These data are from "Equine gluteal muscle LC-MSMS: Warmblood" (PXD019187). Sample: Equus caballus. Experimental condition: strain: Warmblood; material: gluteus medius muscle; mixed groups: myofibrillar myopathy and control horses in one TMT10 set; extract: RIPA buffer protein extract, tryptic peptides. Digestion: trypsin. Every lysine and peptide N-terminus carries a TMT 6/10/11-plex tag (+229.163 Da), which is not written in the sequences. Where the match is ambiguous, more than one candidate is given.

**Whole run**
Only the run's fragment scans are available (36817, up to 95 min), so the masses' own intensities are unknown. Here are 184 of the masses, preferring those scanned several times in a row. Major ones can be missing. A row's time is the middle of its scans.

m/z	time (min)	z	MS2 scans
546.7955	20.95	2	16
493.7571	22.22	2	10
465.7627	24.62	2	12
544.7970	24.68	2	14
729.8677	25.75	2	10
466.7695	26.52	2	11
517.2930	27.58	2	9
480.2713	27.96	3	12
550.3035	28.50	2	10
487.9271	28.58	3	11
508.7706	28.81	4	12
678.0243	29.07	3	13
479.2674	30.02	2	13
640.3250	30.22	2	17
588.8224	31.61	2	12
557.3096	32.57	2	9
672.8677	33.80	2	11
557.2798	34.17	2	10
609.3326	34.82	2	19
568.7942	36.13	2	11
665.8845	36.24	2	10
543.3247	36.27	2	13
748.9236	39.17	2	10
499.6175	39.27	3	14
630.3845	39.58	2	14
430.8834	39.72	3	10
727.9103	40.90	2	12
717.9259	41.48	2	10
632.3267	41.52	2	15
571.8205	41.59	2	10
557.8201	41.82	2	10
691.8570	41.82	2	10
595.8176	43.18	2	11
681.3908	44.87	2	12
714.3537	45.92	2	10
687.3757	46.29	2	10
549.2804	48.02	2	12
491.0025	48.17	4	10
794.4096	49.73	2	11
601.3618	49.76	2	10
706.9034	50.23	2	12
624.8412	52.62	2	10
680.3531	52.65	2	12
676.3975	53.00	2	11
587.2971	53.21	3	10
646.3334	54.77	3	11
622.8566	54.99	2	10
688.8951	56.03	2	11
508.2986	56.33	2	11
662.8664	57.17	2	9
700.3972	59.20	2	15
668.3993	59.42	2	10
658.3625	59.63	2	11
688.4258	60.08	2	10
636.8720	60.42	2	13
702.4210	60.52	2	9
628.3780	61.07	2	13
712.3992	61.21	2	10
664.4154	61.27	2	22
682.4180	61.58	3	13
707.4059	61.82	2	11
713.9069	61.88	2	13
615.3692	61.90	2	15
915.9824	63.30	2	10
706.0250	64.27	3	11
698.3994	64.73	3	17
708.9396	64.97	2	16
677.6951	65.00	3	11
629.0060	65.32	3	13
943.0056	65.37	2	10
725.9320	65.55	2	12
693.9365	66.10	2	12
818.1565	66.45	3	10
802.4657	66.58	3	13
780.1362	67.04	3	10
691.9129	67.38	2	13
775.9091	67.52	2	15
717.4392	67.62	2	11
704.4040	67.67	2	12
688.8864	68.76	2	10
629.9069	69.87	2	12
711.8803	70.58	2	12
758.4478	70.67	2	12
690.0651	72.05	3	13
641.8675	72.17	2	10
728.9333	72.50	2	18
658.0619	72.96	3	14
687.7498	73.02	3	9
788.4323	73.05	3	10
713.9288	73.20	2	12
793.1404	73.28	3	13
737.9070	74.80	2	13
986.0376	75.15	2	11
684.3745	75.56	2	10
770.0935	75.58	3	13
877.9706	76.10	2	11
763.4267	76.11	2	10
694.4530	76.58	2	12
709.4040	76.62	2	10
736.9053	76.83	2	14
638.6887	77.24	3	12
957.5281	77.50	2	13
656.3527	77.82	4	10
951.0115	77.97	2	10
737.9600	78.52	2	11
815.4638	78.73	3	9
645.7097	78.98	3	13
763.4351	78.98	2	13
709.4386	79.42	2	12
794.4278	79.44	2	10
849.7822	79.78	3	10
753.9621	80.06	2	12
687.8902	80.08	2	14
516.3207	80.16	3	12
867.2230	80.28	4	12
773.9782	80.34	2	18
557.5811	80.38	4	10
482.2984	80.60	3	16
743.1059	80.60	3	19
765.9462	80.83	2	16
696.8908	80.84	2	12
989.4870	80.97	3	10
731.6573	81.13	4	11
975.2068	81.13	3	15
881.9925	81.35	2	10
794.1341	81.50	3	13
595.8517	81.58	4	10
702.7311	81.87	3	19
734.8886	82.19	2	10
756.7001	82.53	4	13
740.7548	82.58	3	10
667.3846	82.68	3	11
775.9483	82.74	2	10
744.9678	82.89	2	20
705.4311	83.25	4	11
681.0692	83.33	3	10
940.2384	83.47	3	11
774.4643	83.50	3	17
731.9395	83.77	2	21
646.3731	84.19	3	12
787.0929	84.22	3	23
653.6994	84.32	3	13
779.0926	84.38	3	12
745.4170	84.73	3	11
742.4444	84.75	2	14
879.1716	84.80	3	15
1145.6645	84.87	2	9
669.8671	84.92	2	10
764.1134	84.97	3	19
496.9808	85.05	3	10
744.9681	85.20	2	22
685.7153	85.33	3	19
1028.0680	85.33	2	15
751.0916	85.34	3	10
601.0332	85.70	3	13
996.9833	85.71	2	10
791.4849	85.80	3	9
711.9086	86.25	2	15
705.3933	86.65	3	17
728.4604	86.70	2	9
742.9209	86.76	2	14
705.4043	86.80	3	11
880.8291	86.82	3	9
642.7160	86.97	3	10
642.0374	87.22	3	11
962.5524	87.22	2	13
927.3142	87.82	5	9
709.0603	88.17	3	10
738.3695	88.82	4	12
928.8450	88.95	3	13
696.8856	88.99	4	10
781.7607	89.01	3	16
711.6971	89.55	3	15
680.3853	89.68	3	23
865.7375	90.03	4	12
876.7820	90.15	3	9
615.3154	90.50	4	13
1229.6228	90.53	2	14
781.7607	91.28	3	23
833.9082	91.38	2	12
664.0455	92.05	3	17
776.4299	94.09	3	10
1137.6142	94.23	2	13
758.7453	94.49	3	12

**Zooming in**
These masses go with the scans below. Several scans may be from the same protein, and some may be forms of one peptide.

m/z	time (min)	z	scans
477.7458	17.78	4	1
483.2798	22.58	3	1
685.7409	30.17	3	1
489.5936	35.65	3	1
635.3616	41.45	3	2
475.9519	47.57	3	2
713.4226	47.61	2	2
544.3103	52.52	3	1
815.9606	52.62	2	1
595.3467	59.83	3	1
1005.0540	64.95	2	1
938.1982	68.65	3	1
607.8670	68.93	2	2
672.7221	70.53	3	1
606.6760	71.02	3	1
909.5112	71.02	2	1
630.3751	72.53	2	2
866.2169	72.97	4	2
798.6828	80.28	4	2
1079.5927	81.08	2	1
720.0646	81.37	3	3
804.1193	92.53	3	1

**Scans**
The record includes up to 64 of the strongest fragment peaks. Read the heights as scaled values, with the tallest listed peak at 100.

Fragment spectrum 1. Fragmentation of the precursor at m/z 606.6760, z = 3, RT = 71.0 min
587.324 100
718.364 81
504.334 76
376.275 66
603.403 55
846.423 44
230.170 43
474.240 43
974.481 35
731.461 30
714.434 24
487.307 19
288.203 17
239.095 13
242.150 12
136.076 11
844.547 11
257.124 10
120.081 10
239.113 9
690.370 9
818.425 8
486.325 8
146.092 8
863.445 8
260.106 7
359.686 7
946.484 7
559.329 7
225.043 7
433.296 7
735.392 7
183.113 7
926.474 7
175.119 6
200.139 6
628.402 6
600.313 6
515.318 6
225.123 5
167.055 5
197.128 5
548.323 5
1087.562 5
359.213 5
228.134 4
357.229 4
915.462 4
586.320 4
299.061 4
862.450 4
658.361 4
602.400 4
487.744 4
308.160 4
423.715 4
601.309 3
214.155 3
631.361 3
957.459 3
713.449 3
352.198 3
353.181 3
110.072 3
Peak labels:
mz,ion
376.275,y1
504.334,y2
603.403,y3
731.461,y4
844.547,y5
359.213,b1
474.240,b2
587.324,b3
718.364,b4
846.423,b5
974.481,b6
1087.562,b7
486.325,y2-18
487.307,y2-17
713.449,y4-18
714.434,y4-17
957.459,b6-17
559.329,a3
690.370,a4
818.425,a5
946.484,a6
200.139,internal-QV-28
214.155,internal-QL-28
228.134,internal-QV
242.150,internal-QL
257.124,internal-QQ
260.106,internal-MQ
230.170,intact tag
Proposed sequence: EDLMQQLQVQK, 0.99
From: Protein phosphatase 1 regulatory subunit 3A (PPP1R3A, A0A5F5Q4B8)

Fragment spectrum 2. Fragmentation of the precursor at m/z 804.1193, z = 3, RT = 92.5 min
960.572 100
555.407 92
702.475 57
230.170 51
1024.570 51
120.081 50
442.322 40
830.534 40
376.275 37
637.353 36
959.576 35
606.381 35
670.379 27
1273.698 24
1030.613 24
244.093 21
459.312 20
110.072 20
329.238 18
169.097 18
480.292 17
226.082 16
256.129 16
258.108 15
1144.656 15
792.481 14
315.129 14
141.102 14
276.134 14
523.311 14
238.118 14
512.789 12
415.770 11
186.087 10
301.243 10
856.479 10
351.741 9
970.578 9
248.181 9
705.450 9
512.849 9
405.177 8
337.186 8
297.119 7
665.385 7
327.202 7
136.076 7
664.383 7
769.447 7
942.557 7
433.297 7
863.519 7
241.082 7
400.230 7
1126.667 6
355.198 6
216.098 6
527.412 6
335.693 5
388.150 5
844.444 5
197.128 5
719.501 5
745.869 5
Peak labels:
mz,ion
376.275,y1
523.311,y2
670.379,y3
335.693,y3^2
769.447,y4
856.479,y5
1024.570,y7
512.789,y7^2
329.238,b1
442.322,b2
555.407,b3
702.475,b4
830.534,b5
959.576,b6
1030.613,b7
1144.656,b8
1273.698,b9
459.312,y2-64
606.381,y3-64
705.450,y4-64
792.481,y5-64
863.519,y6-64
960.572,y7-64
942.557,b6-17
301.243,a1
527.412,a3
141.102,internal-PA-28
169.097,internal-PA
186.087,internal-AN
216.098,internal-NE-28
226.082,internal-NE-18
238.118,internal-PAS-18
244.093,internal-NE
256.129,internal-PAS
258.108,internal-QE
276.134,internal-FQ
297.119,internal-EAN-18
315.129,internal-EAN
355.198,internal-PASV
405.177,internal-FQE
120.081,imm. F
230.170,intact tag
Proposed sequence: VLIFQEANEIPASVFM(+15.99)K, 0.99
From: Caveolae associated protein 2 (CAVIN2, A0A9L0RPJ3)

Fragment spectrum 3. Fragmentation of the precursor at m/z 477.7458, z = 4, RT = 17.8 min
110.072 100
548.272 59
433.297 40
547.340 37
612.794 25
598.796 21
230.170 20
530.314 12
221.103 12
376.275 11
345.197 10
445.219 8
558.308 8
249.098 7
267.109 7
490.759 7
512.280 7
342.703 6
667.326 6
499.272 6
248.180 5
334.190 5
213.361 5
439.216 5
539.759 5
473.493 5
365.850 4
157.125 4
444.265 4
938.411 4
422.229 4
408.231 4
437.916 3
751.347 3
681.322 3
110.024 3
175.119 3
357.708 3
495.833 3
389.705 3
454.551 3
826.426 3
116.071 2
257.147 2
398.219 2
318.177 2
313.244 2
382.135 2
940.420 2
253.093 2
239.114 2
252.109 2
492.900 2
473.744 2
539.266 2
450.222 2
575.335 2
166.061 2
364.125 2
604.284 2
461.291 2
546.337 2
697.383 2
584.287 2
Peak labels:
mz,ion
376.275,y1
433.297,y2
547.340,y3
342.703,y4^2
345.197,b1
444.265,b2
558.308,b3
357.708,b4^2
422.229,b5^2
490.759,b6^2
548.272,b7^2
365.850,b7^3
612.794,b8^2
681.322,b9^2
454.551,b9^3
334.190,y4-17^2
398.219,y5-18^2
667.326,y9-17^2
697.383,b4-17
826.426,b5-17
539.266,b7-18^2
539.759,b7-17^2
604.284,b8-17^2
530.314,a3
473.493,parent-17^4
239.114,internal-EH-28
249.098,internal-EH-18
252.109,internal-HN
253.093,internal-HD
267.109,internal-EH
364.125,internal-EHD-18
382.135,internal-EHD
110.072,imm. H
230.170,intact tag
473.744,parent-17^4 13C
Proposed sequence: DVNREHDEHNGK, 0.99
From: Protein phosphatase 1 regulatory subunit 3A (PPP1R3A, A0A5F5Q4B8)

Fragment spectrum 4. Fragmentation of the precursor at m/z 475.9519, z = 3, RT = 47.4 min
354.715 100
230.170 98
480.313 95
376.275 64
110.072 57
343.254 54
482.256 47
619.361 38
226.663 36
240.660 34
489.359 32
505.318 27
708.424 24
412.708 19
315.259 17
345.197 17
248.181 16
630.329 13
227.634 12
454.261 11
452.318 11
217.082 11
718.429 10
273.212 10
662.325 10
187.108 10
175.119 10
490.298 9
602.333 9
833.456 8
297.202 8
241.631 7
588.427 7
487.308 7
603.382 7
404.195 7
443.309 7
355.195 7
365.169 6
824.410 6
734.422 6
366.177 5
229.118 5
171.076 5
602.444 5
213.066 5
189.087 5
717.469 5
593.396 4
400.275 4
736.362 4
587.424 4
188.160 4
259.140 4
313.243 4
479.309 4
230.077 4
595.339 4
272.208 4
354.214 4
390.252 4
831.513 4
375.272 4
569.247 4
Peak labels:
mz,ion
376.275,y1
505.318,y2
619.361,y3
718.429,y4
833.456,y5
343.254,b1
480.313,b2
240.660,b2^2
593.396,b3
297.202,b3^2
708.424,b4
354.715,b4^2
487.308,y2-18
602.333,y3-17
315.259,a1
452.318,a2
229.118,internal-LD
366.177,internal-HLD
110.072,imm. H
230.170,intact tag
Proposed sequence: IHLDVNEK, 0.99
From: Protein phosphatase 1 regulatory subunit 3A (PPP1R3A, A0A5F5Q4B8)

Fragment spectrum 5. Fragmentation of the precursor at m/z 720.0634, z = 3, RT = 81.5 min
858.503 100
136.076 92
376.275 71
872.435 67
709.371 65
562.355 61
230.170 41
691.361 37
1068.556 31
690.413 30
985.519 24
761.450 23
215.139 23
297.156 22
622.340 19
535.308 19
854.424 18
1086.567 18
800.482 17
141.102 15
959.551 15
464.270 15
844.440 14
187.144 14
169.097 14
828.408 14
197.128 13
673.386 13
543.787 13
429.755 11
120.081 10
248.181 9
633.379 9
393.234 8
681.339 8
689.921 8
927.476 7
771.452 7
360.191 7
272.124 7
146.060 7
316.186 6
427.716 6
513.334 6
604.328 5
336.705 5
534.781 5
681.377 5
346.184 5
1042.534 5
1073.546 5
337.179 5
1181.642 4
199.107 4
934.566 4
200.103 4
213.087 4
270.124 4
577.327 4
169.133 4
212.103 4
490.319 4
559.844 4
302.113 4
Peak labels:
mz,ion
376.275,y1
562.355,y2
690.413,y3
761.450,y4
858.503,y5
429.755,y5^2
959.551,y6
393.234,b1
464.270,b2
535.308,b3
622.340,b4
709.371,b5
872.435,b6
985.519,b7
1086.567,b8
673.386,y3-17
604.328,b4-18
691.361,b5-18
854.424,b6-18
1068.556,b8-18
1181.642,b9-18
681.377,a5
844.440,a6
141.102,internal-PA-28
169.097,internal-PA
187.144,internal-LT-28
197.128,internal-LT-18
199.107,internal-TP
200.103,internal-AQ
215.139,internal-LT
297.156,internal-PAQ
316.186,internal-TLT
136.076,imm. Y
230.170,intact tag
Proposed sequence: YAASSYLTLTPAQWK, 0.99
From: a variant or close relative of Immmunoglobulin lambda light chain variable region (IGL, A0A0A1E6K4)
Probably mixed in: NSSYFVEWIPNNVK/3 at m/z 719.05, with b4 681.339, y5 800.482, b5 828.408, b6 927.476

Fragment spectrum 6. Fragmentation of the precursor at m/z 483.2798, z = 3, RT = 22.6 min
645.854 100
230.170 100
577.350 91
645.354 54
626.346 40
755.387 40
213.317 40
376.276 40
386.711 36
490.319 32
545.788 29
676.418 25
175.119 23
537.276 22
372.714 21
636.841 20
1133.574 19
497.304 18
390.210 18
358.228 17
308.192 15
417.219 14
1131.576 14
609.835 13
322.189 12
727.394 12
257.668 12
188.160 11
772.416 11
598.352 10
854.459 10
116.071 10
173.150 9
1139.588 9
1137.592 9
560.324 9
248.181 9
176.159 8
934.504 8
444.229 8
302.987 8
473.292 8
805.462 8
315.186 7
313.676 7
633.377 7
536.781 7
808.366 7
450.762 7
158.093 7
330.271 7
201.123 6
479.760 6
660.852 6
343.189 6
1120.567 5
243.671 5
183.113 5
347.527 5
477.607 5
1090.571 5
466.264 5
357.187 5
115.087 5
Peak labels:
mz,ion
376.276,y1
490.319,y2
577.350,y3
676.418,y4
805.462,y5
934.504,y6
358.228,b1
257.668,b2^2
322.189,b3^2
772.416,b4
386.711,b4^2
479.760,b6^2
536.781,b7^2
473.292,y2-17
560.324,y3-17
497.304,b2-17
626.346,b3-17
313.676,b3-17^2
755.387,b4-17
854.459,b5-17
477.607,parent-17^3
230.170,intact tag
Proposed sequence: QREEVSNK, 0.99
From: Protein phosphatase 1 regulatory subunit 3A (PPP1R3A, A0A5F5Q4B8)

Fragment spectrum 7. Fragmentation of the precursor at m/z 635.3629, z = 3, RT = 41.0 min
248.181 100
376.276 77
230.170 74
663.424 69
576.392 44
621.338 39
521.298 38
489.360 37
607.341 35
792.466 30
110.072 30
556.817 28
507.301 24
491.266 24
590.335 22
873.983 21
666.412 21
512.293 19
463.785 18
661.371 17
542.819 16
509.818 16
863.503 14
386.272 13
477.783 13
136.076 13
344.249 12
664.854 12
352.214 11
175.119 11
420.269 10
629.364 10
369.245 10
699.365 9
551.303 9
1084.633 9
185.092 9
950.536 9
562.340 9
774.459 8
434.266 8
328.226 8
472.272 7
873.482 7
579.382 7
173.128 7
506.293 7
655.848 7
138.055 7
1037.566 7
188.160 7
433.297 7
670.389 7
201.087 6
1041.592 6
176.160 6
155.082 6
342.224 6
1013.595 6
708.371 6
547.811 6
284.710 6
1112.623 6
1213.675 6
Peak labels:
mz,ion
376.276,y1
489.360,y2
576.392,y3
663.424,y4
792.466,y5
863.503,y6
950.536,y7
1037.566,y8
386.272,b1
342.224,b4^2
434.266,b6^2
477.783,b7^2
1041.592,b8
521.298,b8^2
1112.623,b9
556.817,b9^2
621.338,b10^2
664.854,b11^2
708.371,b12^2
774.459,y5-18
579.382,b3-17
666.412,b4-17
512.293,b8-18^2
547.811,b9-18^2
655.848,b11-18^2
699.365,b12-18^2
1013.595,a8
1084.633,a9
629.364,parent-18^3
185.092,internal-SP
201.087,internal-AE
230.170,intact tag
Proposed sequence: RPLSPSSSAESSLK, 0.99
From: Protein phosphatase 1 regulatory subunit 3A (PPP1R3A, A0A5F5Q4B8)

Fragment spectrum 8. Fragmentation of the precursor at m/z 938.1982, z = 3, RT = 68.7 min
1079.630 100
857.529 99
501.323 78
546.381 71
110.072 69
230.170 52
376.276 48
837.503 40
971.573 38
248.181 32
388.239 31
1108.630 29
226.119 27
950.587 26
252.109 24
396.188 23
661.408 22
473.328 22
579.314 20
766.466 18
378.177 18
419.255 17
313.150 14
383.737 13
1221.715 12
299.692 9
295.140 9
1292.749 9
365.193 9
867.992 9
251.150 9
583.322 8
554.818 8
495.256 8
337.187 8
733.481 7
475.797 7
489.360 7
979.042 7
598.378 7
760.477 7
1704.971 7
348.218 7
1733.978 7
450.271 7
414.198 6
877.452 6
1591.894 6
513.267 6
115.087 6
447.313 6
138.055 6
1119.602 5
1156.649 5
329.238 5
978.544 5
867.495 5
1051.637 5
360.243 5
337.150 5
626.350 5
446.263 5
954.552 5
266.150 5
Peak labels:
mz,ion
376.276,y1
489.360,y2
546.381,y3
661.408,y4
760.477,y5
857.529,y6
971.573,y7
1108.630,y8
554.818,y8^2
1221.715,y9
1733.978,y14
867.495,y14^2
1156.649,y20^2
388.239,b2
501.323,b3
598.378,b4
766.466,b6
837.503,b7
950.587,b8
1079.630,b9
1591.894,b14
1704.971,b15
978.544,b17^2
954.552,y7-17
360.243,a2
473.328,a3
1051.637,a9
226.119,internal-PQ
251.150,internal-IH
252.109,internal-HN
266.150,internal-PPA
295.140,internal-PQS-18
313.150,internal-PQS
337.187,internal-PPAA
365.193,internal-IHN
414.198,internal-PQST
450.271,internal-PPAAL
513.267,internal-PQSTV
579.314,internal-PPAALE
626.350,internal-PQSTVI
110.072,imm. H
230.170,intact tag
867.992,y14^2 13C
979.042,b17^2 13C
Proposed sequence: GTLPPAALEPQSTVIHNPVDGIK, 0.99
From: calcium/calmodulin-dependent protein kinase (CAMK2B, A0A3Q2I7U5)

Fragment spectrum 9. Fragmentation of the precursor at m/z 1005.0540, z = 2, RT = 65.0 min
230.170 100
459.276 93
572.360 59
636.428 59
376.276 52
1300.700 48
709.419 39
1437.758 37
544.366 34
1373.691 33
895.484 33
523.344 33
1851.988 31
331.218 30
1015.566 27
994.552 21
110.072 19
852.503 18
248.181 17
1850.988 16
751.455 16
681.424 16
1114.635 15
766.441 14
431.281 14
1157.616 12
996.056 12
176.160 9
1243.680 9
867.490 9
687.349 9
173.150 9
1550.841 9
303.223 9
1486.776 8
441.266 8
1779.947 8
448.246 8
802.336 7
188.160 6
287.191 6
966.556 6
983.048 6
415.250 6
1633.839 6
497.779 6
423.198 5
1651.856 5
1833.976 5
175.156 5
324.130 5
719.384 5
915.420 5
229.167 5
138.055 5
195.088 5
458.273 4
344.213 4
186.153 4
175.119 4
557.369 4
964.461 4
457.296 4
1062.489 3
Peak labels:
mz,ion
376.276,y1
523.344,y2
636.428,y3
751.455,y4
852.503,y5
1015.566,y6
1114.635,y7
1243.680,y8
1300.700,y9
1437.758,y10
719.384,y10^2
1550.841,y11
331.218,b1
459.276,b2
572.360,b3
709.419,b4
766.441,b5
895.484,b6
448.246,b6^2
994.552,b7
497.779,b7^2
1157.616,b8
1373.691,b10
687.349,b10^2
1486.776,b11
1633.839,b12
441.266,b2-18
303.223,a1
431.281,a2
544.366,a3
681.424,a4
867.490,a6
966.556,a7
996.056,parent-18^2
195.088,internal-HG
324.130,internal-HGE
423.198,internal-HGEV
110.072,imm. H
230.170,intact tag
Proposed sequence: TQIHGEVYTDLFK, 0.99
From: Protein phosphatase 1 regulatory subunit 3A (PPP1R3A, A0A5F5Q4B8)

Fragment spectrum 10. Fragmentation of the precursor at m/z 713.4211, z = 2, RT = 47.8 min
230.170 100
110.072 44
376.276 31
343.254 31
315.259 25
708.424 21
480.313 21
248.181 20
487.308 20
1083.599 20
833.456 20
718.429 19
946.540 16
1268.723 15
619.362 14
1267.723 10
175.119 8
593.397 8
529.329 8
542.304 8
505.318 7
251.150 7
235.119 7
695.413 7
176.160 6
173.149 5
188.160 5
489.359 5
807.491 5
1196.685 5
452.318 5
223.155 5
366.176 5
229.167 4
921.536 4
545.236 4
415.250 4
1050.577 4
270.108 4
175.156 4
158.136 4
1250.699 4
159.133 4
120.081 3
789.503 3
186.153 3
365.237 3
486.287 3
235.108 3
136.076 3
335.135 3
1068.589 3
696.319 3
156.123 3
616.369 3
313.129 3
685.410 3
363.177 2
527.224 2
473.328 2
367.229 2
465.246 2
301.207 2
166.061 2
Same neutral mass as scan 4, in a different charge state and at about the same time. Recurring here: scan 4's b2, b3, b4, y1, y2, y3, y4 and y5.
Peak labels:
mz,ion
376.276,y1
505.318,y2
619.362,y3
718.429,y4
833.456,y5
946.540,y6
1083.599,y7
542.304,y7^2
343.254,b1
480.313,b2
593.397,b3
708.424,b4
807.491,b5
921.536,b6
1050.577,b7
487.308,y2-18
315.259,a1
452.318,a2
223.155,internal-HL-28
251.150,internal-HL
366.176,internal-HLD
465.246,internal-HLDV
110.072,imm. H
230.170,intact tag
Proposed sequence: IHLDVNEK, 0.99
From: Protein phosphatase 1 regulatory subunit 3A (PPP1R3A, A0A5F5Q4B8)

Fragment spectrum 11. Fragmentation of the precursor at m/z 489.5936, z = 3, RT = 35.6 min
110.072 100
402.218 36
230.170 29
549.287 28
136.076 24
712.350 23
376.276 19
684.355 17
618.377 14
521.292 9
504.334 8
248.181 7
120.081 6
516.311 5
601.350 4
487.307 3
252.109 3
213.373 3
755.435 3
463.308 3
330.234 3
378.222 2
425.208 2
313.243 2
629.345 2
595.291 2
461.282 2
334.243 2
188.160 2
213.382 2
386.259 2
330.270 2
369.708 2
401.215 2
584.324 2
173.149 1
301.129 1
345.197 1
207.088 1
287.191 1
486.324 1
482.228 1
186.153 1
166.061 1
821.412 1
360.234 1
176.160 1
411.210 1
Peak labels:
mz,ion
376.276,y1
504.334,y2
618.377,y3
755.435,y4
378.222,y4^2
287.191,b1
402.218,b2
549.287,b3
712.350,b4
425.208,b5^2
482.228,b6^2
486.324,y2-18
487.307,y2-17
601.350,y3-17
369.708,y4-17^2
521.292,a3
684.355,a4
252.109,internal-HN
301.129,internal-YH
110.072,imm. H
120.081,imm. F
136.076,imm. Y
230.170,intact tag
Proposed sequence: GDFYHNQK, 0.99
From: Protein phosphatase 1 regulatory subunit 3A (PPP1R3A, A0A5F5Q4B8)

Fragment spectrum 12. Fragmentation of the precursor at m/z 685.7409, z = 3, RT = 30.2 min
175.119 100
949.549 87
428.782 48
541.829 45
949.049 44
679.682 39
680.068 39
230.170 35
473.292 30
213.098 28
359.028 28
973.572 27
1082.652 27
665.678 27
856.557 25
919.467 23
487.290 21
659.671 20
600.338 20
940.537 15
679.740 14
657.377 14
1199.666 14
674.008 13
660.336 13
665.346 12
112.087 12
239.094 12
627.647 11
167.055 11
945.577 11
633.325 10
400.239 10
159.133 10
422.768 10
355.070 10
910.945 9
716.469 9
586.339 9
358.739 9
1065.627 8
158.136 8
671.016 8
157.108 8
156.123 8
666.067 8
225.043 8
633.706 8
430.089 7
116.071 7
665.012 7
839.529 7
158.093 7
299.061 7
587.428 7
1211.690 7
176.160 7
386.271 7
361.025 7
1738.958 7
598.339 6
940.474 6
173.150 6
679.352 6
Peak labels:
mz,ion
175.119,y1
856.557,y5
428.782,y5^2
1082.652,y7
541.829,y7^2
1211.690,y8
587.428,b1
716.469,b2
358.739,b2^2
422.768,b3^2
973.572,b4
487.290,b4^2
1199.666,b6
600.338,b6^2
157.108,y1-18
158.093,y1-17
839.529,y5-17
1065.627,y7-17
945.577,a4
679.740,parent-18^3
680.068,parent-17^3
112.087,imm. R-17
230.170,intact tag
Proposed sequence: KEQEPEPVKQR, 0.99
From: Protein phosphatase 1 regulatory subunit 3A (PPP1R3A, A0A5F5Q4B8)

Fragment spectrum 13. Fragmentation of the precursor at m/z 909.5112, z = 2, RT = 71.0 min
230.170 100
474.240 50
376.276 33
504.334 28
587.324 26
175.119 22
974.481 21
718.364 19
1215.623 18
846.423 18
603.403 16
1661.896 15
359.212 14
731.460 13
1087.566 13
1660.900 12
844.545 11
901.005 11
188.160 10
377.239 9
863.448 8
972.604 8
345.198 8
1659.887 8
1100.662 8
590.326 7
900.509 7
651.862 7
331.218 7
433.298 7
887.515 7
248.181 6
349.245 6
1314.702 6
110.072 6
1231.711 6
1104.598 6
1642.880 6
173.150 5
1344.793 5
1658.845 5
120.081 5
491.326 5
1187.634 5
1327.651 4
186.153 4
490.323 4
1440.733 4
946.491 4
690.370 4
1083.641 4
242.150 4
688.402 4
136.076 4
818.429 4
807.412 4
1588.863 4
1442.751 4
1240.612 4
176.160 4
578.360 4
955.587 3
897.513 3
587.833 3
Same neutral mass as scan 1, at another charge and at about the same time. Shared peaks include that scan's b5, b6, b7, y1, y2, y3, y4 and y5.
Peak labels:
mz,ion
376.276,y1
504.334,y2
603.403,y3
731.460,y4
844.545,y5
972.604,y6
1100.662,y7
1231.711,y8
1344.793,y9
359.212,b1
474.240,b2
587.324,b3
718.364,b4
846.423,b5
974.481,b6
1087.566,b7
1215.623,b8
1314.702,b9
1442.751,b10
1083.641,y7-17
331.218,a1
690.370,a4
818.429,a5
946.491,a6
1187.634,a8
900.509,parent-18^2
901.005,parent-17^2
242.150,internal-QL
230.170,intact tag
Proposed sequence: EDLMQQLQVQK, 0.99
From: Protein phosphatase 1 regulatory subunit 3A (PPP1R3A, A0A5F5Q4B8)

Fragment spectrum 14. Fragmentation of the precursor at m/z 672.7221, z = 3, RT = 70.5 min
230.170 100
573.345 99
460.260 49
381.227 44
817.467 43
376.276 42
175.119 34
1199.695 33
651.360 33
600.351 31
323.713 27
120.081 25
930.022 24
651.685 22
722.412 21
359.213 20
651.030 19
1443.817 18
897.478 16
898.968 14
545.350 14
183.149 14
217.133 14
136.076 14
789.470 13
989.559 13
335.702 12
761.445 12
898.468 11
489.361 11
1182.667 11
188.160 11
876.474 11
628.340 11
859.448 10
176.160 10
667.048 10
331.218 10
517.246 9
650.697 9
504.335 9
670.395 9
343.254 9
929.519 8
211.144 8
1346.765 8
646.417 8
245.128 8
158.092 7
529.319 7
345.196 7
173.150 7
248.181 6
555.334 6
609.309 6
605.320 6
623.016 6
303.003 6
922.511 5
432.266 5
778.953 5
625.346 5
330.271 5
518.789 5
Peak labels:
mz,ion
175.119,y1
646.417,y3
323.713,y3^2
761.445,y4
381.227,y4^2
876.474,y5
989.559,y6
1199.695,y8
600.351,y8^2
1346.765,y9
1443.817,y10
722.412,y10^2
778.953,y11^2
359.213,b1
460.260,b2
573.345,b3
670.395,b4
817.467,b5
158.092,y1-17
859.448,y5-17
1182.667,y8-17
555.334,b3-18
331.218,a1
432.266,a2
545.350,a3
789.470,a5
667.048,parent-17^3
183.149,internal-LP-28
211.144,internal-LP
217.133,internal-PF-28
245.128,internal-PF
120.081,imm. F
230.170,intact tag
Proposed sequence: ETLPFPIIDDKNR, 0.99
From: Peroxiredoxin-6 (PRDX6, F7AXI9)

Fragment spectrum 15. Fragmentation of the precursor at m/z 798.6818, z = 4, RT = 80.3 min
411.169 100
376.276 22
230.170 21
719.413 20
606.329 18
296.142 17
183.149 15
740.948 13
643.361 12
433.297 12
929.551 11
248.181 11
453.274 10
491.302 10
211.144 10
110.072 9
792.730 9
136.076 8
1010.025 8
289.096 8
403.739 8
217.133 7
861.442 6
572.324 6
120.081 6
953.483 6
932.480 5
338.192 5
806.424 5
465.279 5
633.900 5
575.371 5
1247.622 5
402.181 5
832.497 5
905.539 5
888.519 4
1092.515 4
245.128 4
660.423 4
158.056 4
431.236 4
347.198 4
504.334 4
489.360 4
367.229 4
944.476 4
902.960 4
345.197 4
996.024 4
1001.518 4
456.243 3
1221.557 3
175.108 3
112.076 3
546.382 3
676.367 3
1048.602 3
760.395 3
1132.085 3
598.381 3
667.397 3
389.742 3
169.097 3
Peak labels:
mz,ion
376.276,y1
491.302,y2
606.329,y3
719.413,y4
832.497,y5
929.551,y6
465.279,y6^2
345.197,b1
572.324,b3
643.361,b4
806.424,b5
1092.515,b8
1221.557,b9
902.960,b12^2
953.483,b13^2
1010.025,b14^2
1132.085,b16^2
944.476,b13-18^2
1001.518,b14-17^2
120.081,imm. F
136.076,imm. Y
230.170,intact tag
Proposed sequence: DINAYNGDEPKETLPFPIIDDK, 0.99
From: Peroxiredoxin-6 (PRDX6, F7AXI9)

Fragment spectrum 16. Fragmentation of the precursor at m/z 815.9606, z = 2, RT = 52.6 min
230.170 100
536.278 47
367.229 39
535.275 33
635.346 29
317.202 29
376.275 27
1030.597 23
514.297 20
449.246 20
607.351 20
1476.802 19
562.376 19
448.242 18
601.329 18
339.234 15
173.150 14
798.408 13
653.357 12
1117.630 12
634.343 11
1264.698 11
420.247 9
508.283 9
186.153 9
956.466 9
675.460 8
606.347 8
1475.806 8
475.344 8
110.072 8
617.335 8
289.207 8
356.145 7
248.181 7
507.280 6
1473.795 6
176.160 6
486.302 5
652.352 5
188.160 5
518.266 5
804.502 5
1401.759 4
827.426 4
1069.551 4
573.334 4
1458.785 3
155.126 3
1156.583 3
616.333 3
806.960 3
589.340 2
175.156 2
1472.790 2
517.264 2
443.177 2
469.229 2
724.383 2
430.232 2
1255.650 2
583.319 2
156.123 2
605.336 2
Peak labels:
mz,ion
376.275,y1
475.344,y2
562.376,y3
675.460,y4
804.502,y5
1030.597,y7
1117.630,y8
1264.698,y9
367.229,b1
514.297,b2
601.329,b3
827.426,b5
956.466,b6
1069.551,b7
535.275,b7^2
1156.583,b8
1255.650,b9
583.319,b3-18
339.234,a1
486.302,a2
573.334,a3
806.960,parent-18^2
356.145,internal-PEE
443.177,internal-SPEE
469.229,internal-PEEI
110.072,imm. H
230.170,intact tag
Proposed sequence: HFSPEEISVK, 0.99
From: Heat shock protein beta-6 (HSPB6, A0A3Q2HPI8)

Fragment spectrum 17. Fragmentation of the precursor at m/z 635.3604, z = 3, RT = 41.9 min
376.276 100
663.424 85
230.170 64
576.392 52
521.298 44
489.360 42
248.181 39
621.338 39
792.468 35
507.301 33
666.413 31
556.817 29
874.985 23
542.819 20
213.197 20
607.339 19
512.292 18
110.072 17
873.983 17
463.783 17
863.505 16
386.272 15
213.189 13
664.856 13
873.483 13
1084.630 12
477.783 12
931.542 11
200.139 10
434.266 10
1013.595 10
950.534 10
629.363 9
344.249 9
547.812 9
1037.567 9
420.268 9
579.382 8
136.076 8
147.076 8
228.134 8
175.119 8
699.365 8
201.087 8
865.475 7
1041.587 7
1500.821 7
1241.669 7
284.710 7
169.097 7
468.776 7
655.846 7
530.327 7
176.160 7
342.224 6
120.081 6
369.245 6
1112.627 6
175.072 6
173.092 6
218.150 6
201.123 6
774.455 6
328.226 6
Same precursor as scan 7. Recurring here: scan 7's y1, y2, y3, y4, y5, y6, y7 and y8.
Peak labels:
mz,ion
376.276,y1
489.360,y2
576.392,y3
663.424,y4
792.468,y5
863.505,y6
950.534,y7
1037.567,y8
386.272,b1
342.224,b4^2
434.266,b6^2
477.783,b7^2
1041.587,b8
521.298,b8^2
1112.627,b9
556.817,b9^2
1241.669,b10
621.338,b10^2
664.856,b11^2
774.455,y5-18
1500.821,y13-18
579.382,b3-17
666.413,b4-17
468.776,b7-18^2
512.292,b8-18^2
547.812,b9-18^2
655.846,b11-18^2
699.365,b12-18^2
1013.595,a8
1084.630,a9
629.363,parent-18^3
147.076,internal-SS-28
173.092,internal-AE-28
175.072,internal-SS
201.087,internal-AE
201.123,internal-LS
230.170,intact tag
Proposed sequence: RPLSPSSSAESSLK, 0.99
From: Protein phosphatase 1 regulatory subunit 3A (PPP1R3A, A0A5F5Q4B8)

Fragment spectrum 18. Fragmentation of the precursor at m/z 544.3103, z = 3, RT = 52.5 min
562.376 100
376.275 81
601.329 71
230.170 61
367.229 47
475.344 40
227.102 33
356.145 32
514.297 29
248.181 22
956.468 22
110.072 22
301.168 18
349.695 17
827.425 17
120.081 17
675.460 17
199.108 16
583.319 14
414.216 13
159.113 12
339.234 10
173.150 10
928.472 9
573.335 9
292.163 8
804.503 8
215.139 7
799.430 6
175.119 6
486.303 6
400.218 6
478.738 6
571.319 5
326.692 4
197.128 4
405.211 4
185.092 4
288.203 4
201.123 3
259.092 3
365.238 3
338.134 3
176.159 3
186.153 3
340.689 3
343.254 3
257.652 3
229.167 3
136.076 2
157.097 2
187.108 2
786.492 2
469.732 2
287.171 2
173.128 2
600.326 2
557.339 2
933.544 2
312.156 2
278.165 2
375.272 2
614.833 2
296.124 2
The same neutral mass as scan 16, in a different charge state and at about the same time. Shared peaks include that scan's b3, b5, b6, y1, y2, y3, y4 and y5.
Peak labels:
mz,ion
376.275,y1
475.344,y2
562.376,y3
675.460,y4
804.503,y5
933.544,y6
367.229,b1
514.297,b2
257.652,b2^2
601.329,b3
301.168,b3^2
349.695,b4^2
827.425,b5
414.216,b5^2
956.468,b6
478.738,b6^2
786.492,y5-18
583.319,b3-18
292.163,b3-18^2
340.689,b4-18^2
405.211,b5-18^2
469.732,b6-18^2
339.234,a1
486.303,a2
573.335,a3
799.430,a5
928.472,a6
157.097,internal-SP-28
159.113,internal-SV-28
173.128,internal-IS-28
185.092,internal-SP
187.108,internal-SV
199.108,internal-PE-28
201.123,internal-IS
227.102,internal-PE
259.092,internal-EE
338.134,internal-PEE-18
356.145,internal-PEE
110.072,imm. H
120.081,imm. F
230.170,intact tag
Proposed sequence: HFSPEEISVK, 0.99
From: Heat shock protein beta-6 (HSPB6, A0A3Q2HPI8)

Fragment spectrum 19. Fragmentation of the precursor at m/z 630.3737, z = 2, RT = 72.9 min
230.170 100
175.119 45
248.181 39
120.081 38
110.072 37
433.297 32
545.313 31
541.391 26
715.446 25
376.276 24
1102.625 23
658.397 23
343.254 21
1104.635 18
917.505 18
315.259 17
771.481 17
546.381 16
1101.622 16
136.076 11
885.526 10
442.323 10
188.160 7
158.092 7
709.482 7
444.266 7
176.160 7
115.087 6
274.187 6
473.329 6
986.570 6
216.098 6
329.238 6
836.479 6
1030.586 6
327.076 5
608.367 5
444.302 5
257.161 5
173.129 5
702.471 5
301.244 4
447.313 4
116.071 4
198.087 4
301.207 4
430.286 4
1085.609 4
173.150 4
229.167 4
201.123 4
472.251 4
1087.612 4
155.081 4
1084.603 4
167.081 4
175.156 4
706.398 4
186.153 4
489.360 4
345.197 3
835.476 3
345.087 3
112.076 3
Peak labels:
mz,ion
175.119,y1
274.187,y2
715.446,y6
917.505,y8
343.254,b1
430.286,b2
545.313,b3
658.397,b4
771.481,b5
885.526,b6
986.570,b7
158.092,y1-17
257.161,y2-17
472.251,y4-17
315.259,a1
230.170,intact tag
Proposed sequence: ISDILNTVR, 0.99
From: calcium/calmodulin-dependent protein kinase (CAMK2B, A0A3Q2I7U5)

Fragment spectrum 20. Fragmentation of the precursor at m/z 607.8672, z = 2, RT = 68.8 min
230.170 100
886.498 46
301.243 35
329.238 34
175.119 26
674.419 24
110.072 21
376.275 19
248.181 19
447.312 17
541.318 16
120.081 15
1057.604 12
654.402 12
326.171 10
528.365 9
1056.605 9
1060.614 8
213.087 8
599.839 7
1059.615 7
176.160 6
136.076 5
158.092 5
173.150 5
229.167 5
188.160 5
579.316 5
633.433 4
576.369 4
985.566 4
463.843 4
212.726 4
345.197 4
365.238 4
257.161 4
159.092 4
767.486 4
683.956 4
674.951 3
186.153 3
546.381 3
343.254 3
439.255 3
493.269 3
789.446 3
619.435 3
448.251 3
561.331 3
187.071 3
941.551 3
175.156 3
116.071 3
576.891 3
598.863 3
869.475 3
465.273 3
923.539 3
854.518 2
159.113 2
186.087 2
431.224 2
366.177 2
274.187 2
Peak labels:
mz,ion
175.119,y1
274.187,y2
448.251,y4
561.331,y5
674.419,y6
789.446,y7
886.498,y8
329.238,b1
541.318,b3
654.402,b4
767.486,b5
854.518,b6
941.551,b7
158.092,y1-17
257.161,y2-17
431.224,y4-17
869.475,y8-17
923.539,b7-18
301.243,a1
598.863,parent-18^2
326.171,internal-PDI
439.255,internal-PDIL
230.170,intact tag
Proposed sequence: VPDILSSVR, 0.99
From: calcium/calmodulin-dependent protein kinase (CAMK2B, A0A3Q2I7U5)

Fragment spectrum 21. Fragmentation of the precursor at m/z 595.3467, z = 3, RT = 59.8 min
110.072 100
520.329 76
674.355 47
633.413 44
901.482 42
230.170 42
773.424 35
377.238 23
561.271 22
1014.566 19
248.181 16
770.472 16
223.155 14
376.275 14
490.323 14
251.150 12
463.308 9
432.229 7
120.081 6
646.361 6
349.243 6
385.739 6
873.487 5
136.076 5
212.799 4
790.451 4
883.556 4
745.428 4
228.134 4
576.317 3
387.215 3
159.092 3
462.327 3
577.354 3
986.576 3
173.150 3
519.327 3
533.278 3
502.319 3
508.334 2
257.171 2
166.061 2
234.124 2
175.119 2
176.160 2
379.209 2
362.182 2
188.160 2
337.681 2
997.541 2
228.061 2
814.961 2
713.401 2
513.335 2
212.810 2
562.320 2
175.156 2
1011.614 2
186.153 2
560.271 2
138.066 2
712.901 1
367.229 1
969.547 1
Peak labels:
mz,ion
376.275,y1
463.308,y2
520.329,y3
633.413,y4
770.472,y5
385.739,y5^2
883.556,y6
1011.614,y7
432.229,b2
561.271,b3
674.355,b4
773.424,b5
901.482,b6
1014.566,b7
576.317,b8^2
223.155,y2-18^2
502.319,y3-18
997.541,b7-17
533.278,a3
646.361,a4
745.428,a5
873.487,a6
986.576,a7
228.134,internal-VQ
251.150,internal-LH
379.209,internal-QLH
110.072,imm. H
230.170,intact tag
Proposed sequence: SDELVQLHIGSK, 0.99
From: Protein phosphatase 1 regulatory subunit 3A (PPP1R3A, A0A5F5Q4B8)

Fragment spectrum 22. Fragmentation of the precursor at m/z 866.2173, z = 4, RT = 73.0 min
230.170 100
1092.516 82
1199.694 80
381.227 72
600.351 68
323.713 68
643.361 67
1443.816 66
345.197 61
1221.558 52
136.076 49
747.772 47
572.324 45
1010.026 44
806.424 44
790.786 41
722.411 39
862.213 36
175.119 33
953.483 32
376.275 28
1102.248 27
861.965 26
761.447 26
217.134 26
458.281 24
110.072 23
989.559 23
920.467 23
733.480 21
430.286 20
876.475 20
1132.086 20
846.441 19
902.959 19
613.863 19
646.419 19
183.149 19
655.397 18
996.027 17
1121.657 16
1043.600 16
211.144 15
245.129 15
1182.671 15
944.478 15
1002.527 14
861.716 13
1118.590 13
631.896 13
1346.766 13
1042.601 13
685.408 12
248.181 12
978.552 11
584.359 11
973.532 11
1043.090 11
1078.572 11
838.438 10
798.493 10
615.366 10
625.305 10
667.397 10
Relative to scan 15, this peptide measures about 270.14 Da heavier. The peaks in common include scan 15's b4, b5, b8, b9, b12^2, b13^2, b14^2 and b16^2. Shifted by that mass: that scan's y1 to 646.419 (y3 here), y2 to 761.447 (y4 here), y3 to 876.475 (y5 here), y4 to 989.559 (y6 here), y6 to 1199.694 (y8 here).
Peak labels:
mz,ion
175.119,y1
646.419,y3
323.713,y3^2
761.447,y4
381.227,y4^2
876.475,y5
989.559,y6
1199.694,y8
600.351,y8^2
1346.766,y9
1443.816,y10
722.411,y10^2
747.772,y15^3
790.786,y16^3
345.197,b1
458.281,b2
572.324,b3
643.361,b4
806.424,b5
920.467,b6
1092.516,b8
1221.558,b9
838.438,b11^2
902.959,b12^2
953.483,b13^2
1010.026,b14^2
1132.086,b16^2
1182.671,y8-17
944.478,b13-18^2
430.286,a2
615.366,a4
861.716,parent-18^4
861.965,parent-17^4
183.149,internal-LP-28
211.144,internal-LP
217.134,internal-PF-28
245.129,internal-PF
584.359,internal-EPK
685.408,internal-PKET
798.493,internal-PKETL
136.076,imm. Y
230.170,intact tag
862.213,parent-17^4 13C
Proposed sequence: DINAYNGDEPKETLPFPIIDDKNR, 0.99
From: Peroxiredoxin-6 (PRDX6, F7AXI9)

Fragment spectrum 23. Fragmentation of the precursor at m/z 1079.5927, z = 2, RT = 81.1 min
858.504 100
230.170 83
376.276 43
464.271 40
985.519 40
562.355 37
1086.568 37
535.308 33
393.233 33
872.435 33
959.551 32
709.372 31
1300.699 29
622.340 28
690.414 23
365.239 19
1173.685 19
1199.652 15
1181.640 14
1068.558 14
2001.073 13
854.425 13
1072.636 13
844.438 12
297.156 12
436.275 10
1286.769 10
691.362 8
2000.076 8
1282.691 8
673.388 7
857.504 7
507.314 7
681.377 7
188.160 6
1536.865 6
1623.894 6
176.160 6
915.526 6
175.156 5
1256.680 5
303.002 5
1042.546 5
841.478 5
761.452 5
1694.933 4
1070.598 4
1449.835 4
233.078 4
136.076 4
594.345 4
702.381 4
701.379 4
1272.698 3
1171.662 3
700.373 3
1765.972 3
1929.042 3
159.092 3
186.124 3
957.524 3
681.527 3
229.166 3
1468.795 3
Same neutral mass as scan 5, in a different charge state and at about the same time. The peaks in common include that scan's b7, b8, y1, y2, y3, y4, y5 and y6.
Peak labels:
mz,ion
376.276,y1
562.355,y2
690.414,y3
761.452,y4
858.504,y5
959.551,y6
1072.636,y7
1173.685,y8
1286.769,y9
1449.835,y10
1536.865,y11
1623.894,y12
1694.933,y13
1765.972,y14
393.233,b1
464.271,b2
535.308,b3
622.340,b4
709.372,b5
872.435,b6
985.519,b7
1086.568,b8
1199.652,b9
1300.699,b10
1468.795,b12
673.388,y3-17
841.478,y5-17
691.362,b5-18
854.425,b6-18
1068.558,b8-18
1181.640,b9-18
1282.691,b10-18
365.239,a1
436.275,a2
507.314,a3
594.345,a4
681.377,a5
844.438,a6
957.524,a7
1171.662,a9
1272.698,a10
1070.598,parent-18^2
297.156,internal-PAQ
136.076,imm. Y
159.092,imm. W
230.170,intact tag
Proposed sequence: YAASSYLTLTPAQWK, 0.99
From: a variant or close relative of Immmunoglobulin lambda light chain variable region (IGL, A0A0A1E6K4)

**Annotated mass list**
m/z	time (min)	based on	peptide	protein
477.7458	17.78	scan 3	DVNREHDEHNGK	PPP1R3A
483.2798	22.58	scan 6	QREEVSNK	PPP1R3A
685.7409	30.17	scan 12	KEQEPEPVKQR	PPP1R3A
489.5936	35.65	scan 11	GDFYHNQK	PPP1R3A
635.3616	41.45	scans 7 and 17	RPLSPSSSAESSLK	PPP1R3A
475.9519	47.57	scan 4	IHLDVNEK	PPP1R3A
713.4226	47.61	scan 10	IHLDVNEK	PPP1R3A
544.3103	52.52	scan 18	HFSPEEISVK	HSPB6
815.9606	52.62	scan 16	HFSPEEISVK	HSPB6
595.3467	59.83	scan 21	SDELVQLHIGSK	PPP1R3A
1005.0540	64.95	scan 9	TQIHGEVYTDLFK	PPP1R3A
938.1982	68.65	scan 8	GTLPPAALEPQSTVIHNPVDGIK	CAMK2B
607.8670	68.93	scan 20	VPDILSSVR	CAMK2B
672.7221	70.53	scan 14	ETLPFPIIDDKNR	PRDX6
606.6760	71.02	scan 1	EDLMQQLQVQK	PPP1R3A
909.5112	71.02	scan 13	EDLMQQLQVQK	PPP1R3A
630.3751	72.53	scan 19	ISDILNTVR	CAMK2B
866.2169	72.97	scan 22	DINAYNGDEPKETLPFPIIDDKNR	PRDX6
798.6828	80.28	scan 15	DINAYNGDEPKETLPFPIIDDK	PRDX6
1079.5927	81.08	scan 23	YAASSYLTLTPAQWK	a variant or close relative of IGL
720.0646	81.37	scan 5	YAASSYLTLTPAQWK	a variant or close relative of IGL
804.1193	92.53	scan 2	VLIFQEANEIPASVFM(+15.99)K	CAVIN2

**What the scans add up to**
- Scans 1, 3, 4, 6, 7, 9, 10, 11, 12, 13, 17 and 21: 9 peptides of Protein phosphatase 1 regulatory subunit 3A (PPP1R3A, A0A5F5Q4B8). These scans cover residues 119-129, 236-252, 341-352, 392-426, 457-468 and 551-558 of its 1152 residues.
- Scans 8, 19 and 20: 3 peptides of calcium/calmodulin-dependent protein kinase (CAMK2B, A0A3Q2I7U5). These scans cover residues 370-392, 412-420 and 477-485 of its 645 residues.
- Scans 14, 15 and 22: 3 peptides of Peroxiredoxin-6 (PRDX6, F7AXI9). These scans cover residues 94-117 of its 233 residues.